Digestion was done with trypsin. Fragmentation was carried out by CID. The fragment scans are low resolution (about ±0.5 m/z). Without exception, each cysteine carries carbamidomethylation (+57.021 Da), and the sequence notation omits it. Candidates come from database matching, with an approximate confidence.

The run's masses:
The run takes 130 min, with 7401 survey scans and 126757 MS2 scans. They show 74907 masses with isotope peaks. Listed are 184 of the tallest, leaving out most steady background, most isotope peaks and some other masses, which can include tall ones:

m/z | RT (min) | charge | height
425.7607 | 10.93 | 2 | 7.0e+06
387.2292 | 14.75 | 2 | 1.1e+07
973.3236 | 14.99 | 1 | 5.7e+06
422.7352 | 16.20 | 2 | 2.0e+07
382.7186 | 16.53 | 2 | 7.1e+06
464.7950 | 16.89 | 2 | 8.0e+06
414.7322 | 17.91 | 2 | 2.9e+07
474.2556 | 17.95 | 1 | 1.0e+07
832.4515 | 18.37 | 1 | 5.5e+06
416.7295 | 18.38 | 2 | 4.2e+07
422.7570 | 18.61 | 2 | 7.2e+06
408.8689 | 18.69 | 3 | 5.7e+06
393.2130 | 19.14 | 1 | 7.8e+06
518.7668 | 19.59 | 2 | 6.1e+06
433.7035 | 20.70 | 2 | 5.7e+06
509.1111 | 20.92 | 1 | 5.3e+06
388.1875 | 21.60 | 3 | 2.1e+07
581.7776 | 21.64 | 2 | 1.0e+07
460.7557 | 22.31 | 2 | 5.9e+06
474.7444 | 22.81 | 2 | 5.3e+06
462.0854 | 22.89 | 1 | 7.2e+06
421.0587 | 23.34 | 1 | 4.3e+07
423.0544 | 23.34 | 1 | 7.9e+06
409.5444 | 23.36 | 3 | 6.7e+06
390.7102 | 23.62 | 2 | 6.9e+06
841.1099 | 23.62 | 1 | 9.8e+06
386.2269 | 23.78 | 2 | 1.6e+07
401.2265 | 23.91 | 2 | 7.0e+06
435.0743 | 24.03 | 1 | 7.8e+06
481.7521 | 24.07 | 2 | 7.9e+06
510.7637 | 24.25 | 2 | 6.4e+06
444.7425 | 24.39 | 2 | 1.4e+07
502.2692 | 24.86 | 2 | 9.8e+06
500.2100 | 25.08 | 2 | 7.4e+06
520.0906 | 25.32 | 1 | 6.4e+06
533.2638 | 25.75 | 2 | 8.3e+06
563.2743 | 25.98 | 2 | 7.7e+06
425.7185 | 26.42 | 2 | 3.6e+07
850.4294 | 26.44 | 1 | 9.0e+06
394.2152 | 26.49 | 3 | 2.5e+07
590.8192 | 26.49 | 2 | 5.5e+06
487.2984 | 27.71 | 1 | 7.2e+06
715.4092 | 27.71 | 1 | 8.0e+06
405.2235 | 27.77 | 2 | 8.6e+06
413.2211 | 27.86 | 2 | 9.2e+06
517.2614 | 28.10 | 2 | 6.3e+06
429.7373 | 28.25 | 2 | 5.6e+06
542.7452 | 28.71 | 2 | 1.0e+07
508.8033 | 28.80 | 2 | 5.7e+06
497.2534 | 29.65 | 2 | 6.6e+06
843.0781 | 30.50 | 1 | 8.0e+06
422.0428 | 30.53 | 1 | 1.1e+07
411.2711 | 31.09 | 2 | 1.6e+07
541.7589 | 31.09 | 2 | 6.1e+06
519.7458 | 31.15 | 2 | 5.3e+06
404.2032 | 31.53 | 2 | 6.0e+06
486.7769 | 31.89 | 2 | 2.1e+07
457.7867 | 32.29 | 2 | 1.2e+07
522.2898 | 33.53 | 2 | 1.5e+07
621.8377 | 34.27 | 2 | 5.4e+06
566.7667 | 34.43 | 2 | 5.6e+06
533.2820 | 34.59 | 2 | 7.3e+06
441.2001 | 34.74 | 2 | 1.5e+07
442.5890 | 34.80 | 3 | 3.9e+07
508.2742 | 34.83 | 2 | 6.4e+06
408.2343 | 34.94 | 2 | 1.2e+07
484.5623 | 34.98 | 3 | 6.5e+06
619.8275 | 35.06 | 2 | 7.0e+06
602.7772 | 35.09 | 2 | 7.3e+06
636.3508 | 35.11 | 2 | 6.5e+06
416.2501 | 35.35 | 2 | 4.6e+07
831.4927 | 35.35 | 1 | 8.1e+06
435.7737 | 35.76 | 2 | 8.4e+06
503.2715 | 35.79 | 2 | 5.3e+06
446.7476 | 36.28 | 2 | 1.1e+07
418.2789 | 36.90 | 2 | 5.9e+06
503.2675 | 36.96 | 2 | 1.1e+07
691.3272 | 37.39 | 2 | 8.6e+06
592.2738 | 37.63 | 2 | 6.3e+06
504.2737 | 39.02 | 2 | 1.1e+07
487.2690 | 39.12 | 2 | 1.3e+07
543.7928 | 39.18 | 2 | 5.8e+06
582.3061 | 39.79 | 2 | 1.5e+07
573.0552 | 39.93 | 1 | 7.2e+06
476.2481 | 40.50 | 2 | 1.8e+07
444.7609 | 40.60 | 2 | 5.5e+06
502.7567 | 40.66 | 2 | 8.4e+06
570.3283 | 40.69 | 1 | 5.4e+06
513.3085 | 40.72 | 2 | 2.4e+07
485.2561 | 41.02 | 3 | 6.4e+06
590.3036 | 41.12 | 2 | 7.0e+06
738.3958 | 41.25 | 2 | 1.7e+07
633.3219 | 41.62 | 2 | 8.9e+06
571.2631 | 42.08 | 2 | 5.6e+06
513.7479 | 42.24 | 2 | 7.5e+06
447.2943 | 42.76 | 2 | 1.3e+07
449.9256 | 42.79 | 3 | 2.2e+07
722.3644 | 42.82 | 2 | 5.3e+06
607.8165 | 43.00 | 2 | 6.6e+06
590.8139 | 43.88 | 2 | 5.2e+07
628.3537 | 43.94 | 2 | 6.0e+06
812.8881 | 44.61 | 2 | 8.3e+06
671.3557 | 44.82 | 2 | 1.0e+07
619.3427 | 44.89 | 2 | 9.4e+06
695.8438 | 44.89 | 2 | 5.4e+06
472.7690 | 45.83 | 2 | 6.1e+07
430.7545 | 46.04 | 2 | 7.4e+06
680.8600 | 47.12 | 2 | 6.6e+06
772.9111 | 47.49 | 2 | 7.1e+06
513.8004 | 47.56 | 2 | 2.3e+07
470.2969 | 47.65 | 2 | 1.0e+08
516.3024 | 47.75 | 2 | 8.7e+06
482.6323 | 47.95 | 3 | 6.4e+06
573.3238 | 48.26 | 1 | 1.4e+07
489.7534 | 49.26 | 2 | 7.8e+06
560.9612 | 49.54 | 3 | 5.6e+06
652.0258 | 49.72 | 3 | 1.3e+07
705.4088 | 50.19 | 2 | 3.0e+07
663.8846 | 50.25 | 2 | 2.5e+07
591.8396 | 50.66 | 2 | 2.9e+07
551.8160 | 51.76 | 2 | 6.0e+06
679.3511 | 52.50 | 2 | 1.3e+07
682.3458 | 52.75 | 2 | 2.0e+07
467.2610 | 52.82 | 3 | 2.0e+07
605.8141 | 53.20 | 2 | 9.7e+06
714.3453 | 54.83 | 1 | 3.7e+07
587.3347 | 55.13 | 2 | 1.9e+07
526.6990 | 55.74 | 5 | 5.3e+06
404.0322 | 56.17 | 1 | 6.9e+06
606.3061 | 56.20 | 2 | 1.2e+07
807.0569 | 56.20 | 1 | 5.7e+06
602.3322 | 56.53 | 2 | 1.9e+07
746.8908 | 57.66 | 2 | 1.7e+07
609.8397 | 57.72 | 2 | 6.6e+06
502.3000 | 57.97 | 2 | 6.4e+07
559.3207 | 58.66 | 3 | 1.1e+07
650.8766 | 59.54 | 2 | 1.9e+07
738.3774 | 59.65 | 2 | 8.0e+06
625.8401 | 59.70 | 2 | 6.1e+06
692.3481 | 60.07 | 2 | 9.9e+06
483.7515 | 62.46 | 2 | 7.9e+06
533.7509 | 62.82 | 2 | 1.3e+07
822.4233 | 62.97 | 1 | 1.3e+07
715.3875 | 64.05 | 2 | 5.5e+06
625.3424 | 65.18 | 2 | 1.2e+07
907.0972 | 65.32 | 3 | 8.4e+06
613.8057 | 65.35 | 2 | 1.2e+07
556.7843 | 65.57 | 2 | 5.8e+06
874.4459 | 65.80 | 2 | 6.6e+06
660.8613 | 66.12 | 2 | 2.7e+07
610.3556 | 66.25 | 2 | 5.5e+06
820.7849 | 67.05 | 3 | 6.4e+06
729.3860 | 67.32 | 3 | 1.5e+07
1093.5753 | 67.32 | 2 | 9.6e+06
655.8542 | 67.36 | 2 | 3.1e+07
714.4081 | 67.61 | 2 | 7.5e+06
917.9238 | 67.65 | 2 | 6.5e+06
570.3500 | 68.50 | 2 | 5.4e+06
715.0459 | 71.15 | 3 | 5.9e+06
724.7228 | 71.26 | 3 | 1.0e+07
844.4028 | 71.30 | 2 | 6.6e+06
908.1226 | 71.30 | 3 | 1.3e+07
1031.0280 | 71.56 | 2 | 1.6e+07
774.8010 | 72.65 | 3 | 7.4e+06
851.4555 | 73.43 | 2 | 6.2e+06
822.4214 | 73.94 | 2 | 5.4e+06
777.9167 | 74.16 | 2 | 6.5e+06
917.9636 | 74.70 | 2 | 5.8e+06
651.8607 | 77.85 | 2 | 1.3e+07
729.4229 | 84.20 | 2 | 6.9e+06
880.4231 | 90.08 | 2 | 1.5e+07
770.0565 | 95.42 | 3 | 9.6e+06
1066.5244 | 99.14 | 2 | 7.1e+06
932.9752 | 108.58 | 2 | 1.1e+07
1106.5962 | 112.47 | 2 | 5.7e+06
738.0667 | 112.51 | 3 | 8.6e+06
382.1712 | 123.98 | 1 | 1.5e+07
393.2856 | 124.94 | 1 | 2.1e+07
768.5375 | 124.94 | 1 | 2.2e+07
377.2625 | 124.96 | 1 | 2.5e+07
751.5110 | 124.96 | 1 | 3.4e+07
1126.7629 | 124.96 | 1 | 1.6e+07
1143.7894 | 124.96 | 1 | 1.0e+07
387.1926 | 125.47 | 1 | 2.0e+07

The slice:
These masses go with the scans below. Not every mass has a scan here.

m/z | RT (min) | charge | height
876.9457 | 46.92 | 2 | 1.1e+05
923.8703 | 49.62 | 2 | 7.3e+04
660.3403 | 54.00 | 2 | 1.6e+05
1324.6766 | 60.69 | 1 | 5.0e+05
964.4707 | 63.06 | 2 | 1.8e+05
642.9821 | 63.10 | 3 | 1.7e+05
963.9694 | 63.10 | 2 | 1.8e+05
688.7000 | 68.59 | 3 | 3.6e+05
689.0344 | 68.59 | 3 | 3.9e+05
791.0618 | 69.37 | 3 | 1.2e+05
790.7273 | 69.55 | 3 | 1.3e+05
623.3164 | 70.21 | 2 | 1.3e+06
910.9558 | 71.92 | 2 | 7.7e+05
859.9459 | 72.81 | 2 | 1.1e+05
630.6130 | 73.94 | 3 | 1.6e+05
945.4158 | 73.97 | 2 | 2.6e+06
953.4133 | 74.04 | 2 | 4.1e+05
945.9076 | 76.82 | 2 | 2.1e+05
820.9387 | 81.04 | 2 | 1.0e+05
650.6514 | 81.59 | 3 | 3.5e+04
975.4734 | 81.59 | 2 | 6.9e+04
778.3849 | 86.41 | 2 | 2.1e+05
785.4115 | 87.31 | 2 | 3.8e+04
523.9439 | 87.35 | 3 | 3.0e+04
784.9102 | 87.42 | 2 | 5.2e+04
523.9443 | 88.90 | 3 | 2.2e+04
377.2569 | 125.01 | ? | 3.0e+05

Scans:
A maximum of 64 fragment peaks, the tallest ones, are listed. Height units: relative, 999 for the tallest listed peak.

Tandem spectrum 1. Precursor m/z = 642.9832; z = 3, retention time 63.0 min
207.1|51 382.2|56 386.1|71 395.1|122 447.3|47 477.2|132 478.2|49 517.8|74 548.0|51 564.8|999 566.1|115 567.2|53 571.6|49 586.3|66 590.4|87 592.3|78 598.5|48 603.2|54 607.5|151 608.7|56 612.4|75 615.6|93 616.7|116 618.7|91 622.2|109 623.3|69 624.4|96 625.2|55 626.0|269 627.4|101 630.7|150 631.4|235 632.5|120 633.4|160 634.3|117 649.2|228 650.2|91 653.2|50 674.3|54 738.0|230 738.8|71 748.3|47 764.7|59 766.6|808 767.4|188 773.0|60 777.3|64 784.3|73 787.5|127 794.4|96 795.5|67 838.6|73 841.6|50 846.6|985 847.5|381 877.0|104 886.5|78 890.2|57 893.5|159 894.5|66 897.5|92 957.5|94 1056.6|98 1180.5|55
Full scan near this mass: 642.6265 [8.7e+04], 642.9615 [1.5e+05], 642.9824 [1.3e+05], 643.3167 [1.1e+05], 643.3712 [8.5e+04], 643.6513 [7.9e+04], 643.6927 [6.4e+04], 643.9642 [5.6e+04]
Annotation: b4 = 382.2 | b9++ = 447.3 | y4 = 477.2 | y10++ = 517.8 | b6 = 566.1 | b12++ = 590.4 | y5 = 592.3 | b13-H2O++ = 630.7 | y6 = 649.2 | y6 M+1 = 650.2 | y7 = 748.3 | b8-NH3 = 777.3 | b8 = 794.4 | b17++ = 841.6 | b18++ = 877.0 | b9 = 893.5 | b9 M+1 = 894.5
Top hit: NPAVIADLVGDNVGDCAAR (near certain, 99%)

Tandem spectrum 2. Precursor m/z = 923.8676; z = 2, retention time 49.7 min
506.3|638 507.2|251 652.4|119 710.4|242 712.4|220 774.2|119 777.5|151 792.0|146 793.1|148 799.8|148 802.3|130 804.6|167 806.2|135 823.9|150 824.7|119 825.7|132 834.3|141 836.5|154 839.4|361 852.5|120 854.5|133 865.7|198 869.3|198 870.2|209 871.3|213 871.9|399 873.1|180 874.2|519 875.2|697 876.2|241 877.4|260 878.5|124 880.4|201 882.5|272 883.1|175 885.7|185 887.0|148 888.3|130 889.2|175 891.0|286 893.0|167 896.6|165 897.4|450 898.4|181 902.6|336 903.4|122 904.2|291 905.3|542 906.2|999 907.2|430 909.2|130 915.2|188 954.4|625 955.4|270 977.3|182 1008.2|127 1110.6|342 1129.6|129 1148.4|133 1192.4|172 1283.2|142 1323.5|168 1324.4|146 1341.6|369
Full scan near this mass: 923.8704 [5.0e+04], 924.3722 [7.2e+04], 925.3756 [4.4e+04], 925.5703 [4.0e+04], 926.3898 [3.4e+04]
Annotation: y4 = 506.3 | y4 M+1 = 507.2 | y6 = 710.4 | y7 = 839.4 | precursor-H2O++ = 915.2 | y8 = 954.4 | y8 M+1 = 955.4 | b9 = 1008.2 | y10 = 1110.6 | b12-H2O = 1323.5 | b12-H2O M+1 = 1324.4 | b12 = 1341.6
Top hit: MSCDENGVDEGFPYAR (likely, 65%) or something unlisted (long shot, 35%)

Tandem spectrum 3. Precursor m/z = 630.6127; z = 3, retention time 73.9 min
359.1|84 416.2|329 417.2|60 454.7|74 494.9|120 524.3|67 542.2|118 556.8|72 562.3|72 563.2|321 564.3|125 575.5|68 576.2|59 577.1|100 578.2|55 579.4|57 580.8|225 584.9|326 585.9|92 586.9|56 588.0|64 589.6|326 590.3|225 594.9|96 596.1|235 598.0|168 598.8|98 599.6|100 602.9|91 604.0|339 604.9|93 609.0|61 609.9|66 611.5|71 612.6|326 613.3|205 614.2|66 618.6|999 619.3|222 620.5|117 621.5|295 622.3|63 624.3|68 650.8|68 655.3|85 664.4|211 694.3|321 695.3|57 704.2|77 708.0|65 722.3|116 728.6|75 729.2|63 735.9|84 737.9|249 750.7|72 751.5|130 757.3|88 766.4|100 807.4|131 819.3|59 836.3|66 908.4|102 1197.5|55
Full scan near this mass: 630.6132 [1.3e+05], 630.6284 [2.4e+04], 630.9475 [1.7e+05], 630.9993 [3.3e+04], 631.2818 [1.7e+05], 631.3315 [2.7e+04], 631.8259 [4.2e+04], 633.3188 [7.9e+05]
Annotation: y3 = 359.1 | y4 = 416.2 | y4 M+1 = 417.2 | y8++ = 454.7 | b9++ = 542.2 | y5 = 563.2 | y5 M+1 = 564.3 | y10++ = 584.9 | b11-H2O++ = 655.3 | b11++ = 664.4 | y6 = 694.3 | y6 M+1 = 695.3 | b6-H2O = 704.2 | b6 = 722.3 | b12++ = 737.9 | b13-H2O++ = 757.3 | b13++ = 766.4 | y7 = 807.4 | b7 = 819.3 | y8 = 908.4
Top hit: EFDNDTPYTIMFGPDK (near certain, 99%)

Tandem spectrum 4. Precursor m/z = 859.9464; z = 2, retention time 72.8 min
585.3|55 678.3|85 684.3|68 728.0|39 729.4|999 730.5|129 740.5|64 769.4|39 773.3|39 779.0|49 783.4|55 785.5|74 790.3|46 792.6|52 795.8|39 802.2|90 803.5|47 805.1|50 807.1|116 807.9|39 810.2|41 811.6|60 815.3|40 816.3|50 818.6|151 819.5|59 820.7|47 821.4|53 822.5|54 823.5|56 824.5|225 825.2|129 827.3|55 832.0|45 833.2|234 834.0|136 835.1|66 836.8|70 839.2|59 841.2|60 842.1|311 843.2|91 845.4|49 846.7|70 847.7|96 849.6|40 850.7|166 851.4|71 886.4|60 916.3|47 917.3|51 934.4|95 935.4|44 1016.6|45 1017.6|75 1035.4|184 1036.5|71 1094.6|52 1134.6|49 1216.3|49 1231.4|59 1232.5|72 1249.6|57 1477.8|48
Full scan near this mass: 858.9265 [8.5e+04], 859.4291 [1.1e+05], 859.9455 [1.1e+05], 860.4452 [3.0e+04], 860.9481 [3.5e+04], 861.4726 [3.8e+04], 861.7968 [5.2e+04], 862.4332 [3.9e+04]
Annotation: b5 = 585.3 | b6 = 684.3 | y7 = 833.2 | y7 M+1 = 834.0 | precursor-H2O++ = 850.7 | b8 = 886.4 | y8-H2O = 916.3 | y8 = 934.4 | y8 M+1 = 935.4 | y9-H2O = 1017.6 | y9 = 1035.4 | y9 M+1 = 1036.5 | y10 = 1134.6 | y11-NH3 = 1232.5 | y11 = 1249.6 | y13 = 1477.8
Top hit: LQDLDVTTPDVFDIK (near certain, 99%)

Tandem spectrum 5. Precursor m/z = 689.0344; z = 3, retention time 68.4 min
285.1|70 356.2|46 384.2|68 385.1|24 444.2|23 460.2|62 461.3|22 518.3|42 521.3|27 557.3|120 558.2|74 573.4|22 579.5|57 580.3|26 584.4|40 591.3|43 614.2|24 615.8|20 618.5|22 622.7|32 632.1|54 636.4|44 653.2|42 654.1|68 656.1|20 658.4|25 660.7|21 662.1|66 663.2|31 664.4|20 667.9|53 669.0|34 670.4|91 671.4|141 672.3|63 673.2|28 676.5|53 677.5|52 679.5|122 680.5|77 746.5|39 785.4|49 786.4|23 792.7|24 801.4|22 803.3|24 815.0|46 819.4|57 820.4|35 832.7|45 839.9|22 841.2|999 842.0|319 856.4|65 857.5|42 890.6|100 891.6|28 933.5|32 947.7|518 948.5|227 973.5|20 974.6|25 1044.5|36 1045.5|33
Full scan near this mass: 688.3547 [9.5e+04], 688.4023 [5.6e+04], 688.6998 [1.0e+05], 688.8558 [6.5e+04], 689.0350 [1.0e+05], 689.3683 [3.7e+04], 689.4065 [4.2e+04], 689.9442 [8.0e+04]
Annotation: b3 = 285.1 | b4 = 384.2 | b4 M+1 = 385.1 | y4 = 444.2 | y5 = 573.4 | y7 = 801.4 | y15++ = 841.2 | y16++ = 890.6 | y17++ = 947.7 | y9 = 973.5
Top hit: AVNVPIFHVNGDDLEAVVR isolated at M+1 (near certain, 99%)

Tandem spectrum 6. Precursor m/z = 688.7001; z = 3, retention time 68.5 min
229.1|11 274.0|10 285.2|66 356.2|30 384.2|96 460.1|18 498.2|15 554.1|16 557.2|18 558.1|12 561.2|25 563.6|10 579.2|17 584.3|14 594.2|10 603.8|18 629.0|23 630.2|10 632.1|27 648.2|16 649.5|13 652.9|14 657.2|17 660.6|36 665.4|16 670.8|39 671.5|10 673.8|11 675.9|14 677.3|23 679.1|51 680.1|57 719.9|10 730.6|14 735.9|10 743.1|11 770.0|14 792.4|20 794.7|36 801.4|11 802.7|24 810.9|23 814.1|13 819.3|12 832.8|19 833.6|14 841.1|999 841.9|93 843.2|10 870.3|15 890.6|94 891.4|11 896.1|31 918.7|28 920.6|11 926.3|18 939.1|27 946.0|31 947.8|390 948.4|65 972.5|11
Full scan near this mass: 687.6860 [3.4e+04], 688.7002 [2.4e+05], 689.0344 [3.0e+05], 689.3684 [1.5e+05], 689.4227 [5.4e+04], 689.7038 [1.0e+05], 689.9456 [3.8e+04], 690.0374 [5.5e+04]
Annotation: b3 = 285.2 | b4 = 384.2 | y15+++ = 561.2 | b15++ = 810.9 | y15++ = 841.1 | y16++ = 890.6 | b17++ = 896.1 | y17++ = 947.8
Top hit: AVNVPIFHVNGDDLEAVVR (very likely, 90%)

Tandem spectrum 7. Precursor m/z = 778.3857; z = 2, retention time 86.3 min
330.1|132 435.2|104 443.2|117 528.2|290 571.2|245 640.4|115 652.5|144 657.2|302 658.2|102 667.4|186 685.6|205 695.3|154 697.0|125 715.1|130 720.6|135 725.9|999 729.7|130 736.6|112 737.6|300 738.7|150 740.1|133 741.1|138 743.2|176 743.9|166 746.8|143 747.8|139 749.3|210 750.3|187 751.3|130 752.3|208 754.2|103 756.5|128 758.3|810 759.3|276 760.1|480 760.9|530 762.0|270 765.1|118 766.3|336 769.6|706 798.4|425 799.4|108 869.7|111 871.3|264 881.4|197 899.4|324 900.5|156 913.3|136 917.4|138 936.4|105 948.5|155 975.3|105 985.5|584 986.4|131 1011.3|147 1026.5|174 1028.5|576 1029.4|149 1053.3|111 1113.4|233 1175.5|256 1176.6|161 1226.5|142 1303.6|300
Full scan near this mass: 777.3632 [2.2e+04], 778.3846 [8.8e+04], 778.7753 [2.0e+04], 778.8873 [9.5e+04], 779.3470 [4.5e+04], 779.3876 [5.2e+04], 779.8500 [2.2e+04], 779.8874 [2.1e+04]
Annotation: b3 = 330.1 | b4 = 443.2 | y4 = 528.2 | b5 = 571.2 | y5 = 657.2 | y5 M+1 = 658.2 | y6 = 758.3 | y6 M+1 = 759.3 | precursor-H2O++ = 769.6 | b7 = 798.4 | b7 M+1 = 799.4 | y7 = 871.3 | b8-H2O = 881.4 | b8 = 899.4 | b8 M+1 = 900.5 | y8 = 985.5 | y8 M+1 = 986.4 | b9 = 1028.5 | b9 M+1 = 1029.4 | y9 = 1113.4 | b10 = 1175.5 | b10 M+1 = 1176.6 | y10 = 1226.5 | b11 = 1303.6
Top hit: SEILQNLTEFQFS (near certain, 99%)

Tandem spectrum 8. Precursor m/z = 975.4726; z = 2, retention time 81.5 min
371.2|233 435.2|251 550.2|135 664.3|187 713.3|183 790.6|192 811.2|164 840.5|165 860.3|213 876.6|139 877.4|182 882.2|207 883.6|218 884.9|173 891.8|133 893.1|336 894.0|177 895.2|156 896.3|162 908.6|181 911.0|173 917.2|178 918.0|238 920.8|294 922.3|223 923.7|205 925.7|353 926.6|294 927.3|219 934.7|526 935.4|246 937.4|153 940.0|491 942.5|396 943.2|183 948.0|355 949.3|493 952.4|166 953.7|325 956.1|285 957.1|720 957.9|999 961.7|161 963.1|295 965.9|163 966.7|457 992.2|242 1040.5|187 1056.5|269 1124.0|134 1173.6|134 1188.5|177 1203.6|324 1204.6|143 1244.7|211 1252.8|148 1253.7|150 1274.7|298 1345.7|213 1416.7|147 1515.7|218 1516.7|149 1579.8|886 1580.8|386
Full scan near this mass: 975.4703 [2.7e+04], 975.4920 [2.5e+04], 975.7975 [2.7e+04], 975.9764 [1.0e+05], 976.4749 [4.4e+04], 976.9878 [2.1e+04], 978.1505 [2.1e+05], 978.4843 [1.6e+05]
Annotation: y6 = 664.3 | y7 = 811.2 | b9-NH3 = 877.4 | y9-NH3 = 952.4 | precursor-H2O++ = 966.7 | y10 = 1056.5 | y11 = 1203.6 | y11 M+1 = 1204.6 | y12 = 1274.7 | y13 = 1345.7 | y14 = 1416.7
Top hit: NFASNAAAFSSAFTTAMIK (near certain, 99%)

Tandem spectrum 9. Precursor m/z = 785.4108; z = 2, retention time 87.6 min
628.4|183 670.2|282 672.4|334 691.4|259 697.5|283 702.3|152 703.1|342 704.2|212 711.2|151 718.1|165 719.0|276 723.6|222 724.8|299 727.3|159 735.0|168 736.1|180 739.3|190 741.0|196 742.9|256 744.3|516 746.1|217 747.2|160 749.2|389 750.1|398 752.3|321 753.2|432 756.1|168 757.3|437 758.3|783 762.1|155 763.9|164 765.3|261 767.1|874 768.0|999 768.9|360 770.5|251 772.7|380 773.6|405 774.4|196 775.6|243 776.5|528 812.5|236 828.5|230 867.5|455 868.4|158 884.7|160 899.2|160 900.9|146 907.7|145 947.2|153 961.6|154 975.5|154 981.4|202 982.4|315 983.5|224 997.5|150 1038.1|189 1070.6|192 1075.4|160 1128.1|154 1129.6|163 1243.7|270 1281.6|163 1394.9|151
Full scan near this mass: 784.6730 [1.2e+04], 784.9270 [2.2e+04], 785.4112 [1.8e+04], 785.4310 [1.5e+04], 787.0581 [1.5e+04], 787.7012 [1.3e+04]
Annotation: y5 = 628.4 | y6 = 757.3 | b7 = 812.5 | y7 = 828.5 | y8 = 975.5 | b11 = 1281.6 | b12 = 1394.9
Top hit: GFIM[+15.9949]EFAENLILR isolated at M+1 (toss-up, 55%) or something unlisted (toss-up, 45%)

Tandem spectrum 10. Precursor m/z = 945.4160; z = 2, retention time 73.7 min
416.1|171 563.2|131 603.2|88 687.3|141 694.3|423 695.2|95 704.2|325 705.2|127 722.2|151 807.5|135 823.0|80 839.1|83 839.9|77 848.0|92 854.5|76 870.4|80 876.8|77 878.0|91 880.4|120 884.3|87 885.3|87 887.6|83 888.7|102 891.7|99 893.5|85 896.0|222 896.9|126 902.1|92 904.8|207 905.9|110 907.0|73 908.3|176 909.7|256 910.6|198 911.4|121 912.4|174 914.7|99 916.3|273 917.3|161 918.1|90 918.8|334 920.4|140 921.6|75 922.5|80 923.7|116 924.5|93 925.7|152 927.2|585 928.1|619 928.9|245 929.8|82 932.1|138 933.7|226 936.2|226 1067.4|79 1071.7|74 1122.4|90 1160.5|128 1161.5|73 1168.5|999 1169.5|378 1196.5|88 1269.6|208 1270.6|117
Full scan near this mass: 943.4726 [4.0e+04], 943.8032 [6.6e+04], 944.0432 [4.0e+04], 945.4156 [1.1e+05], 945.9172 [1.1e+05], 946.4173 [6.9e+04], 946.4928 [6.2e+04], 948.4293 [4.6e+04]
Same neutral mass as scan 3, at another charge and at about the same time. Recurring here: scan 3's b6, y4, y5, y6 and y8.
Annotation: y4 = 416.1 | y5 = 563.2 | b5-H2O = 603.2 | y6 = 694.3 | y6 M+1 = 695.2 | b6-H2O = 704.2 | b6 = 722.2 | y7 or y14++ = 807.5 | y8 = 908.3 | precursor-H2O++ = 936.2 | y10 = 1168.5 | y10 M+1 = 1169.5 | b10 = 1196.5 | y11 = 1269.6 | y11 M+1 = 1270.6
Top hit: EFDNDTPYTIMFGPDK (near certain, 99%)

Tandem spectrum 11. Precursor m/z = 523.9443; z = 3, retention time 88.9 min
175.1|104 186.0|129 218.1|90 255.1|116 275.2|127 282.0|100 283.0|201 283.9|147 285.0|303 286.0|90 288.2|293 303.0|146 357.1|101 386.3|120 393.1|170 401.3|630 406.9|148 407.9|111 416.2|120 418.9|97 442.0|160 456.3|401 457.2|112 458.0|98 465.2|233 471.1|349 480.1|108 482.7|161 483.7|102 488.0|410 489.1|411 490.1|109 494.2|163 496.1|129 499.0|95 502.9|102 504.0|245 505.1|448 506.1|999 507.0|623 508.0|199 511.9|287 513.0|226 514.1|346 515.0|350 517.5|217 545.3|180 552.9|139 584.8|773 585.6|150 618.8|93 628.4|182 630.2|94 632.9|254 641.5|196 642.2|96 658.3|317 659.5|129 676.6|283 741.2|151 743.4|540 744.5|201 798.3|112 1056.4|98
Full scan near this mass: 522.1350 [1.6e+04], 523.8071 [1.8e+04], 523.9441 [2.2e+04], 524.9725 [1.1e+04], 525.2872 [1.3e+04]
Annotation: y1 = 175.1 | y2 = 288.2 | y3 = 401.3 | b7++ = 406.9 | b4 = 465.2 | b8++ = 471.1 | y8++ = 488.0 | y4 = 514.1 | y9++ = 552.9 | b10++ = 584.8 | y5 = 628.4 | b11++ = 641.5 | b6 = 741.2
Top hit: GFIM[+15.9949]EFAENLILR isolated at M+1 (very likely, 90%)

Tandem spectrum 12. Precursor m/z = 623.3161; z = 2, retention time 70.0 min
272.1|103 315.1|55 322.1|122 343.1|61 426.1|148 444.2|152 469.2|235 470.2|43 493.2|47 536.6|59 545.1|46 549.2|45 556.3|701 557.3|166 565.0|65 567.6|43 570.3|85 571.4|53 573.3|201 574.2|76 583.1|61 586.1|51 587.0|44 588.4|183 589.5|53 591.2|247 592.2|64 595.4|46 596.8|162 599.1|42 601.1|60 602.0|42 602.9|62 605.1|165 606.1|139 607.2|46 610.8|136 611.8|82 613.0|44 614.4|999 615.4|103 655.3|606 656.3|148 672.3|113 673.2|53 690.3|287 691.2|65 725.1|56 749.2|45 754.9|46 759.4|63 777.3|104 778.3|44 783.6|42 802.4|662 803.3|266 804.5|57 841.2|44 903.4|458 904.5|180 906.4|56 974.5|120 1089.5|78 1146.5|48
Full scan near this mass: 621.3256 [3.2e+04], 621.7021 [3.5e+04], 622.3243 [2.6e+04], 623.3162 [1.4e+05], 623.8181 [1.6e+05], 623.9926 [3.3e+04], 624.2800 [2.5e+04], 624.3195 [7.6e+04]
Annotation: b3 = 272.1 | a4 = 315.1 | y2 = 322.1 | b4 = 343.1 | b5-H2O = 426.1 | b5 = 444.2 | y3 = 469.2 | y3 M+1 = 470.2 | y4 = 556.3 | y4 M+1 = 557.3 | b6-H2O = 573.3 | b6-H2O M+1 = 574.2 | b6 = 591.2 | b6 M+1 = 592.2 | precursor-H2O++ = 614.4 | y5 = 655.3 | y5 M+1 = 656.3 | b7-H2O = 672.3 | b7-H2O M+1 = 673.2 | b7 = 690.3 | b7 M+1 = 691.2 | b8-H2O = 759.4 | b8 = 777.3 | b8 M+1 = 778.3 | y6 = 802.4 | y6 M+1 = 803.3 | y7 = 903.4 | y7 M+1 = 904.5 | b9-H2O = 906.4 | y8 = 974.5 | y9 = 1089.5 | y10 = 1146.5
Top hit: VGDATFVSFFR (near certain, 99%)

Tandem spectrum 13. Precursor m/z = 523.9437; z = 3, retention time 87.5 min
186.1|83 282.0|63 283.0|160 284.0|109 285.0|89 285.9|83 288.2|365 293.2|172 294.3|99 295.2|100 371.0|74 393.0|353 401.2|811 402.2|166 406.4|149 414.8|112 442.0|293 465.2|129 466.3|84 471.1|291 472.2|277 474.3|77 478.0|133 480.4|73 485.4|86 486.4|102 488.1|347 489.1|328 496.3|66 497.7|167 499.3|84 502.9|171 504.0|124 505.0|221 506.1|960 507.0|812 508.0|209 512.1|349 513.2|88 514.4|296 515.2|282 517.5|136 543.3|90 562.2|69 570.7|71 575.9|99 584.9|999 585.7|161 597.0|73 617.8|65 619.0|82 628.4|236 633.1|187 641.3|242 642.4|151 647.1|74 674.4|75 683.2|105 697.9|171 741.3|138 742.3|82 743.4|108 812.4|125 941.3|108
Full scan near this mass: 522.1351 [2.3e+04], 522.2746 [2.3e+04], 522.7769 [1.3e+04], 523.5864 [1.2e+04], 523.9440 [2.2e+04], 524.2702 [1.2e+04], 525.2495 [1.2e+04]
Annotation: y2 = 288.2 | y3 = 401.2 | y3 M+1 = 402.2 | y7++ = 414.8 | b4 = 465.2 | y8++ = 488.1 | y4-H2O = 496.3 | y4 = 514.4 | b10-H2O++ = 575.9 | b10++ = 584.9 | y5 = 628.4 | b11++ = 641.3 | y11++ = 683.2 | b12++ = 697.9 | b6 = 741.3 | b6 M+1 = 742.3 | b7 = 812.4 | b8 = 941.3
Top hit: GFIM[+15.9949]EFAENLILR isolated at M+1 (near certain, 99%)

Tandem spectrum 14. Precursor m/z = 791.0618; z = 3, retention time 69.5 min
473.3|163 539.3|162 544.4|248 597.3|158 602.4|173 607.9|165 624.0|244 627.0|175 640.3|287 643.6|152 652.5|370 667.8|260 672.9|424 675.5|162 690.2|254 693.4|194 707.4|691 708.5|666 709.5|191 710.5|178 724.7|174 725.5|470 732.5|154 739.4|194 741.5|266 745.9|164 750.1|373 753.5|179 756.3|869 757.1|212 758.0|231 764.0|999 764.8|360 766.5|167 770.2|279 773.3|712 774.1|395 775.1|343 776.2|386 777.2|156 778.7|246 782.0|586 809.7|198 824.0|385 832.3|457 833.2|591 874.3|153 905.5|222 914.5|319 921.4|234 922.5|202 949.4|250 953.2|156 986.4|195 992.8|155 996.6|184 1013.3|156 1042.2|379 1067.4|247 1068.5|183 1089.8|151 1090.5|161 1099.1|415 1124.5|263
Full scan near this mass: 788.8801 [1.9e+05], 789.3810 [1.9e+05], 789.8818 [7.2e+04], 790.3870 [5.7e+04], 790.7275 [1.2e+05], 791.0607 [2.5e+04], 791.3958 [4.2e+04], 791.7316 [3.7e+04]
Annotation: y4 = 473.3 | y5 = 544.4 | y11++ = 624.0 | y12++ = 652.5 | b11++ = 667.8 | y6 = 707.4 | b12++ = 725.5 | b14++ = 832.3 | y8 = 921.4 | b16++ = 949.4 | b18++ = 1042.2 | b8 = 1067.4 | b8 M+1 = 1068.5 | b9 = 1124.5
Top hit: YRVENLYEGPLDDVYANAIR isolated at M+1 (very likely, 90%)

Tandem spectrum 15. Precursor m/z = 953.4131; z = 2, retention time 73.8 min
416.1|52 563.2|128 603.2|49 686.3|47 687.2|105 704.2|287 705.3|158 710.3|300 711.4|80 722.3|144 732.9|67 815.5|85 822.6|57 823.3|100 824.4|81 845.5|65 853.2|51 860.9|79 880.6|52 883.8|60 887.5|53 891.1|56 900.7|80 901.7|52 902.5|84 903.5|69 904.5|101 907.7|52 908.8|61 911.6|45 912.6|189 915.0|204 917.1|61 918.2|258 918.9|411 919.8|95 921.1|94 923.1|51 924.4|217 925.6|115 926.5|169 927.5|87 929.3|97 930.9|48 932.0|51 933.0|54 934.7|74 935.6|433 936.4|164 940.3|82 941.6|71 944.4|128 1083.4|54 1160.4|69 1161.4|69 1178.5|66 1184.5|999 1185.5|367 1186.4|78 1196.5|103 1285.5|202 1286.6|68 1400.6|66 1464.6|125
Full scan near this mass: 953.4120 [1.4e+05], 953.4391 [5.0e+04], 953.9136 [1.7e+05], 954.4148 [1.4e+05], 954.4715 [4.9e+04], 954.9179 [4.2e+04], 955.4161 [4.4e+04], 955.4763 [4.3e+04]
Compared with scan 10, this peptide measures about 15.99 Da heavier. Recurring here: scan 10's b6, b10, y4 and y5. Shifted by that mass: that scan's y6 to 710.3, y8 to 924.4, y10 to 1184.5, y11 to 1285.5.
Annotation: y4 = 416.1 | y5 = 563.2 | b5-H2O = 603.2 | b6-H2O = 704.2 | y6 = 710.3 | y6 M+1 = 711.4 | b6 = 722.3 | y14++ = 815.5 | y7 = 823.3 | y8 = 924.4 | precursor-H2O++ = 944.4 | b9 = 1083.4 | b10-H2O = 1178.5 | y10 = 1184.5 | y10 M+1 = 1185.5 | b10 = 1196.5 | y11 = 1285.5 | y11 M+1 = 1286.6 | y12 = 1400.6
Top hit: EFDNDTPYTIM[+15.9949]FGPDK (near certain, 99%)

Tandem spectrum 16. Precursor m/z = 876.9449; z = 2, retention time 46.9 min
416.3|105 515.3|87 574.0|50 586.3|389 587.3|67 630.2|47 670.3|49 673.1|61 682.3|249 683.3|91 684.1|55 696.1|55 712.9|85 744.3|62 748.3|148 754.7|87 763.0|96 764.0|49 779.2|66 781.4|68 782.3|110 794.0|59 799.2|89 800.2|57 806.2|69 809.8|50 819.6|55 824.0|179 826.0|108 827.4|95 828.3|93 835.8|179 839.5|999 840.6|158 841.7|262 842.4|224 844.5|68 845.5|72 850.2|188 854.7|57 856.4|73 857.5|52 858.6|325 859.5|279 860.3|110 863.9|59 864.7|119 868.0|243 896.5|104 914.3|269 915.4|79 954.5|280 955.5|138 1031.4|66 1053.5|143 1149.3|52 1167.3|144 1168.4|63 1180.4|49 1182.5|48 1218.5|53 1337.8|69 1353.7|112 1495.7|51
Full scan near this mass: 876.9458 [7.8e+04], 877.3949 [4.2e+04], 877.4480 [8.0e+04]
Annotation: y3 = 416.3 | y4 = 515.3 | y5 = 586.3 | y5 M+1 = 587.3 | b7-H2O = 682.3 | y14++ = 712.9 | y15++ = 748.3 | b8-H2O = 781.4 | b8-NH3 = 782.3 | b8 = 799.2 | b8 M+1 = 800.2 | y8 = 839.5 | y8 M+1 = 840.6 | precursor-H2O++ = 868.0 | b9 = 914.3 | b9 M+1 = 915.4 | y9 = 954.5 | y9 M+1 = 955.5 | y10 = 1053.5 | b12 = 1167.3 | b12 M+1 = 1168.4 | y11 = 1182.5 | y13 = 1353.7 | y15 = 1495.7
Top hit: EQAAGNEVDPGVAVQIR (near certain, 99%)

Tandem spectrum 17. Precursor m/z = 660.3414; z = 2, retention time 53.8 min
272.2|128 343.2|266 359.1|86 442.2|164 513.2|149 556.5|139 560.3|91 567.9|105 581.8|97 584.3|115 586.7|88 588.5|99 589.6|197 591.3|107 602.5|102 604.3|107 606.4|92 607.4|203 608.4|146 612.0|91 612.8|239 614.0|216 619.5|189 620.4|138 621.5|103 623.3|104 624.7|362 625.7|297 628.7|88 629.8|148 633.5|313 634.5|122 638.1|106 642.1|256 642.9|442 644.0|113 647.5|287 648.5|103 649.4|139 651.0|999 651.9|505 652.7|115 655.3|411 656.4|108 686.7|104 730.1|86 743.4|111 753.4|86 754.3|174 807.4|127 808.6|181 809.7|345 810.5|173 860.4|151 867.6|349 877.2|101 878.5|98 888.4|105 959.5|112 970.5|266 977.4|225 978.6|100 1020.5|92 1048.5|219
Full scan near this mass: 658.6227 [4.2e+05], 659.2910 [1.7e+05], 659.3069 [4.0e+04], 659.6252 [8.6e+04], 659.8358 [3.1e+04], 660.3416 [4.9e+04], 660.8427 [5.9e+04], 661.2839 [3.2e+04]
Annotation: y2 = 272.2 | y3 = 343.2 | y4 = 442.2 | y5 = 513.2 | y6 = 584.3 | precursor-H2O++ = 651.0 | y7 = 655.3 | y7 M+1 = 656.4 | y8 = 754.3 | b7 = 807.4 | b8-H2O = 860.4 | b9-H2O = 959.5 | y10 = 970.5 | b9 = 977.4 | b9 M+1 = 978.6 | b10 = 1048.5
Top hit: WYDTVAAAVAPR (near certain, 99%)

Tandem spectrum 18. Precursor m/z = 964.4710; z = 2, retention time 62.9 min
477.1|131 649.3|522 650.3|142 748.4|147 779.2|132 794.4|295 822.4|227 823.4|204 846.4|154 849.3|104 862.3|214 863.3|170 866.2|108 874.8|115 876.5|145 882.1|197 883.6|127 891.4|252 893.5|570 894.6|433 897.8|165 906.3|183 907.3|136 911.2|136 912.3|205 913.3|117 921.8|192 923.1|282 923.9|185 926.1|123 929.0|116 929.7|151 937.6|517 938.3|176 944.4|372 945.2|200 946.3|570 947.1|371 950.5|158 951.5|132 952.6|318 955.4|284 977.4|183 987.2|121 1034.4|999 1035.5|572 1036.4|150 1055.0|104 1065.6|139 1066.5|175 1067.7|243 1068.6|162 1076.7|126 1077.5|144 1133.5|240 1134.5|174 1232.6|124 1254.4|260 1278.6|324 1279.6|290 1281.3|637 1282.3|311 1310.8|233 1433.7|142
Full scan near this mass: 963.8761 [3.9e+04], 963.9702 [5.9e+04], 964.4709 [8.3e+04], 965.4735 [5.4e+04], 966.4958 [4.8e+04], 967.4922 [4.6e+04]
Annotation: y4 = 477.1 | y6 = 649.3 | y6 M+1 = 650.3 | y7 = 748.4 | b8 = 794.4 | y8 = 862.3 | b9-NH3 = 876.5 | b9 = 893.5 | b10 = 950.5 | y9 = 977.4 | y10 = 1034.4 | y10 M+1 = 1035.5 | b11 = 1065.6 | y11 = 1133.5 | y11 M+1 = 1134.5 | b13 = 1278.6 | b13 M+1 = 1279.6 | b15-NH3 = 1433.7
Top hit: NPAVIADLVGDNVGDCAAR isolated at M+1 (very likely, 90%)

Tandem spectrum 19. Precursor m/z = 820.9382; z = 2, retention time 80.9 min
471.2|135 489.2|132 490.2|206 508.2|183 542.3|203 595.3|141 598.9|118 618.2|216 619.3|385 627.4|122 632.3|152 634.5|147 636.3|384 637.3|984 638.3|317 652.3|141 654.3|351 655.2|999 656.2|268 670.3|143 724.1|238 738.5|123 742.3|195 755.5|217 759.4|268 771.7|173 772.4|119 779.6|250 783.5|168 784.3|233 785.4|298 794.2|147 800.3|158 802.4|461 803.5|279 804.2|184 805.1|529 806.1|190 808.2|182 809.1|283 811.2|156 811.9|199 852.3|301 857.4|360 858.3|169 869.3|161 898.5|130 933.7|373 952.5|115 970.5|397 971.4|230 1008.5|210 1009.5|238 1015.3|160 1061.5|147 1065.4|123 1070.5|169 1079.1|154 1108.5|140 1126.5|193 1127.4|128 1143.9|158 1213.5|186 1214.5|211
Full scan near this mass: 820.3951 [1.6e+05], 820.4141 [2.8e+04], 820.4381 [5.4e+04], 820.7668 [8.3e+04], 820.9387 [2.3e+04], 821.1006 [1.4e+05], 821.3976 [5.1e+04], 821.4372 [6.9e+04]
Annotation: b7-H2O = 652.3 | b7 = 670.3 | y5 = 742.3 | b8 = 783.5 | y6 = 857.4 | y6 M+1 = 858.3 | b9 = 898.5 | y7 = 970.5 | y7 M+1 = 971.4 | b10 = 1061.5 | y9 = 1126.5 | y9 M+1 = 1127.4 | y10 = 1213.5
Top hit: LSLLSGVLDYEQFR isolated at M+1 (likely, 80%) or something unlisted (long shot, 20%)

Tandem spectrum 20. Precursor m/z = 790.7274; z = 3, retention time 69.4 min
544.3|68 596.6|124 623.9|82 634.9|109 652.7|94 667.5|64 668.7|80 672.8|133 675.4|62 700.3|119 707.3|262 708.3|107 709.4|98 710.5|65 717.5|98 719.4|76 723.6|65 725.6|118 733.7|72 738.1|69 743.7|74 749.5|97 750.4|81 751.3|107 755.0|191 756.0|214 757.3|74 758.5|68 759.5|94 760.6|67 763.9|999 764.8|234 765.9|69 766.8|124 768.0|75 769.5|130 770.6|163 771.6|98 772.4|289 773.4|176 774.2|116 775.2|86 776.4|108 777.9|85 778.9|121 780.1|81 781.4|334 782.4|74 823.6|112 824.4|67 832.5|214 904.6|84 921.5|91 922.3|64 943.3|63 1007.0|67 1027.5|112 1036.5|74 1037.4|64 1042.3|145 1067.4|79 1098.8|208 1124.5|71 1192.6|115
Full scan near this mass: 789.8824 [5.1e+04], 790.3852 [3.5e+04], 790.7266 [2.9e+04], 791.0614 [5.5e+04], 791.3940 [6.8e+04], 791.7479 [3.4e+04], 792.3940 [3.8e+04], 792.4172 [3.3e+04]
Annotation: y5 = 544.3 | y11++ = 623.9 | y12++ = 652.7 | y6 = 707.3 | y6 M+1 = 708.3 | b12++ = 725.6 | b14++ = 832.5 | y8 = 921.5 | y8 M+1 = 922.3 | y9 = 1036.5 | b18++ = 1042.3 | b8 = 1067.4 | b19++ = 1098.8 | b9 = 1124.5
Top hit: YRVENLYEGPLDDVYANAIR (very likely, 95%)

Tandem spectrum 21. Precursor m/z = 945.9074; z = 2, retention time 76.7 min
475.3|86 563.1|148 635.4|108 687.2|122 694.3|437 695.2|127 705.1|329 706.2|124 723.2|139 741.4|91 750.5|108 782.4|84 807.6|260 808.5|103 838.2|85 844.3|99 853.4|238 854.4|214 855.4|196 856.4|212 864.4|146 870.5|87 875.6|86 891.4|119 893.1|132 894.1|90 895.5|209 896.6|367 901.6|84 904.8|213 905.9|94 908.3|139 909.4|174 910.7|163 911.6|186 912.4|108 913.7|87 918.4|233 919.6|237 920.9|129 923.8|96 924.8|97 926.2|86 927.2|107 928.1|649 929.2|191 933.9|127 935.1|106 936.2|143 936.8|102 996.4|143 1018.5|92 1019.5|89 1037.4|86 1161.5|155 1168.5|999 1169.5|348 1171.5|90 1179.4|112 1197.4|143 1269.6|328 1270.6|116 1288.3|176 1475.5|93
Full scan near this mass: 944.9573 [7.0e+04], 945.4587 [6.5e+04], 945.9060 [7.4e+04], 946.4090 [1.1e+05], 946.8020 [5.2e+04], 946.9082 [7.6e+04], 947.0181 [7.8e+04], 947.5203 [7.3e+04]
Compared with scan 10, the neutral mass is about 0.98 Da heavier. Recurring here: scan 10's y6, y10 and y11.
Annotation: y11++ = 635.4 | y6 = 694.3 | b6-H2O = 705.1 | b6 = 723.2 | y13++ = 750.5 | precursor-H2O++ = 936.8 | y10 = 1168.5 | y10 M+1 = 1169.5 | b10-H2O = 1179.4 | b10 = 1197.4 | y11 = 1269.6 | y11 M+1 = 1270.6 | b12 = 1475.5
Top hit: EFDN[+0.9840]DTPYTIMFGPDK (very likely, 95%)

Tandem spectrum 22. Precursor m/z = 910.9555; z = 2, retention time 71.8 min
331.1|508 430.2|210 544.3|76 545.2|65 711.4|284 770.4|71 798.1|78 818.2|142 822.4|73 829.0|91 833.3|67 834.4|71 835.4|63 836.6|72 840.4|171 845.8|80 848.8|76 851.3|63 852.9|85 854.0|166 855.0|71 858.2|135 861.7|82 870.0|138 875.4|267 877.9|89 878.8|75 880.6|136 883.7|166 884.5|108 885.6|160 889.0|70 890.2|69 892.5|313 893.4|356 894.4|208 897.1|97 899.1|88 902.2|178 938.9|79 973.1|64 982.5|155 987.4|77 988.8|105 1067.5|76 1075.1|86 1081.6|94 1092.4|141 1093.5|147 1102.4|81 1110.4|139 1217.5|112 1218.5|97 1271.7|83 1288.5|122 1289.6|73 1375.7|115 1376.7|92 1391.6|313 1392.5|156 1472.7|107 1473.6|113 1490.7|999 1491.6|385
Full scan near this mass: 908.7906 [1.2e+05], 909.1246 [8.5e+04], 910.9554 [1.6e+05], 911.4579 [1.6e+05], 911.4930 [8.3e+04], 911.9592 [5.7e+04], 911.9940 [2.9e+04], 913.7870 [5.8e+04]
Annotation: y3 = 331.1 | y4 = 430.2 | y7 = 711.4 | y8-H2O = 822.4 | b8 = 834.4 | y8 = 840.4 | y16++ = 875.4 | precursor-H2O++ = 902.2 | y9 = 987.4 | b10-H2O = 1092.4 | b10-NH3 = 1093.5 | y10 = 1102.4 | b10 = 1110.4 | y11 = 1217.5 | y11 M+1 = 1218.5 | y12 = 1288.5 | y12 M+1 = 1289.6 | y13 = 1375.7 | y13 M+1 = 1376.7 | b13 = 1391.6 | b13 M+1 = 1392.5 | b14-H2O = 1472.7 | b14-NH3 = 1473.6 | b14 = 1490.7 | b14 M+1 = 1491.6
Top hit: ANFLSADDFEPALVPSK (near certain, 99%)

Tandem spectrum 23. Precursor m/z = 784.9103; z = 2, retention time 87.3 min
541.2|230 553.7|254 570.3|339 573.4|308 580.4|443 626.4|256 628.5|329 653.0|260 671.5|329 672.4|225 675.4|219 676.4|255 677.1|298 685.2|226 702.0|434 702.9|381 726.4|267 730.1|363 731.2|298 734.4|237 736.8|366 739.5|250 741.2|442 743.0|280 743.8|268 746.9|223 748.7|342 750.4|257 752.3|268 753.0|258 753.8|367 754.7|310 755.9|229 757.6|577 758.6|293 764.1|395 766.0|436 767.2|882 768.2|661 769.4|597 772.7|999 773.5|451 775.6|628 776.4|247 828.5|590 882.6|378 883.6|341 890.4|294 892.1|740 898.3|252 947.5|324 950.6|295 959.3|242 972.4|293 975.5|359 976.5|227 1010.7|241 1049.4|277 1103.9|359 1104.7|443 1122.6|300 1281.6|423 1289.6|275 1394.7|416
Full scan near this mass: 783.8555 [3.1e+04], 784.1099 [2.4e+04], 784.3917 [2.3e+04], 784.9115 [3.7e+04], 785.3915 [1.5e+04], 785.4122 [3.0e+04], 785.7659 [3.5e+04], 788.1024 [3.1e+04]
Annotation: y10++ = 626.4 | y5 = 628.5 | b6 = 741.2 | y6 = 757.6 | y6 M+1 = 758.6 | y7 = 828.5 | y8 = 975.5 | y8 M+1 = 976.5 | y9 = 1104.7 | b11 = 1281.6 | b12 = 1394.7
Top hit: GFIM[+15.9949]EFAENLILR (near certain, 99%)

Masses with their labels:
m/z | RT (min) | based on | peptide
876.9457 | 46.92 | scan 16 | EQAAGNEVDPGVAVQIR
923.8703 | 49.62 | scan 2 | MSCDENGVDEGFPYAR (uncertain)
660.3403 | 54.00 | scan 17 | WYDTVAAAVAPR
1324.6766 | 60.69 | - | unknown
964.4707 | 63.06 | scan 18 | NPAVIADLVGDNVGDCAAR isolated at M+1
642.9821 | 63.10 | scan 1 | NPAVIADLVGDNVGDCAAR
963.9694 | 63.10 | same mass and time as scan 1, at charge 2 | NPAVIADLVGDNVGDCAAR
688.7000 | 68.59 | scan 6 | AVNVPIFHVNGDDLEAVVR
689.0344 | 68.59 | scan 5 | AVNVPIFHVNGDDLEAVVR isolated at M+1
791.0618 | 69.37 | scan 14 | YRVENLYEGPLDDVYANAIR isolated at M+1
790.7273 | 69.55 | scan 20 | YRVENLYEGPLDDVYANAIR
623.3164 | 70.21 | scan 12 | VGDATFVSFFR
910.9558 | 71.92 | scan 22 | ANFLSADDFEPALVPSK
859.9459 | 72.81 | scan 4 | LQDLDVTTPDVFDIK
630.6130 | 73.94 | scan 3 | EFDNDTPYTIMFGPDK
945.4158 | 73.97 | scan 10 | EFDNDTPYTIMFGPDK
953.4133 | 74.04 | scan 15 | EFDNDTPYTIM[+15.9949]FGPDK
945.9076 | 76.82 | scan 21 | EFDN[+0.9840]DTPYTIMFGPDK
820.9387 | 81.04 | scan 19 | LSLLSGVLDYEQFR isolated at M+1 (uncertain)
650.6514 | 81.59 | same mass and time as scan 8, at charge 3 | NFASNAAAFSSAFTTAMIK
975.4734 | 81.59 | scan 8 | NFASNAAAFSSAFTTAMIK
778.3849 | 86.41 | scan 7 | SEILQNLTEFQFS
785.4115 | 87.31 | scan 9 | GFIM[+15.9949]EFAENLILR isolated at M+1 (uncertain)
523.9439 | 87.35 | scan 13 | GFIM[+15.9949]EFAENLILR isolated at M+1
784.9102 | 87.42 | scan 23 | GFIM[+15.9949]EFAENLILR
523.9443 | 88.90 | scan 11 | GFIM[+15.9949]EFAENLILR isolated at M+1
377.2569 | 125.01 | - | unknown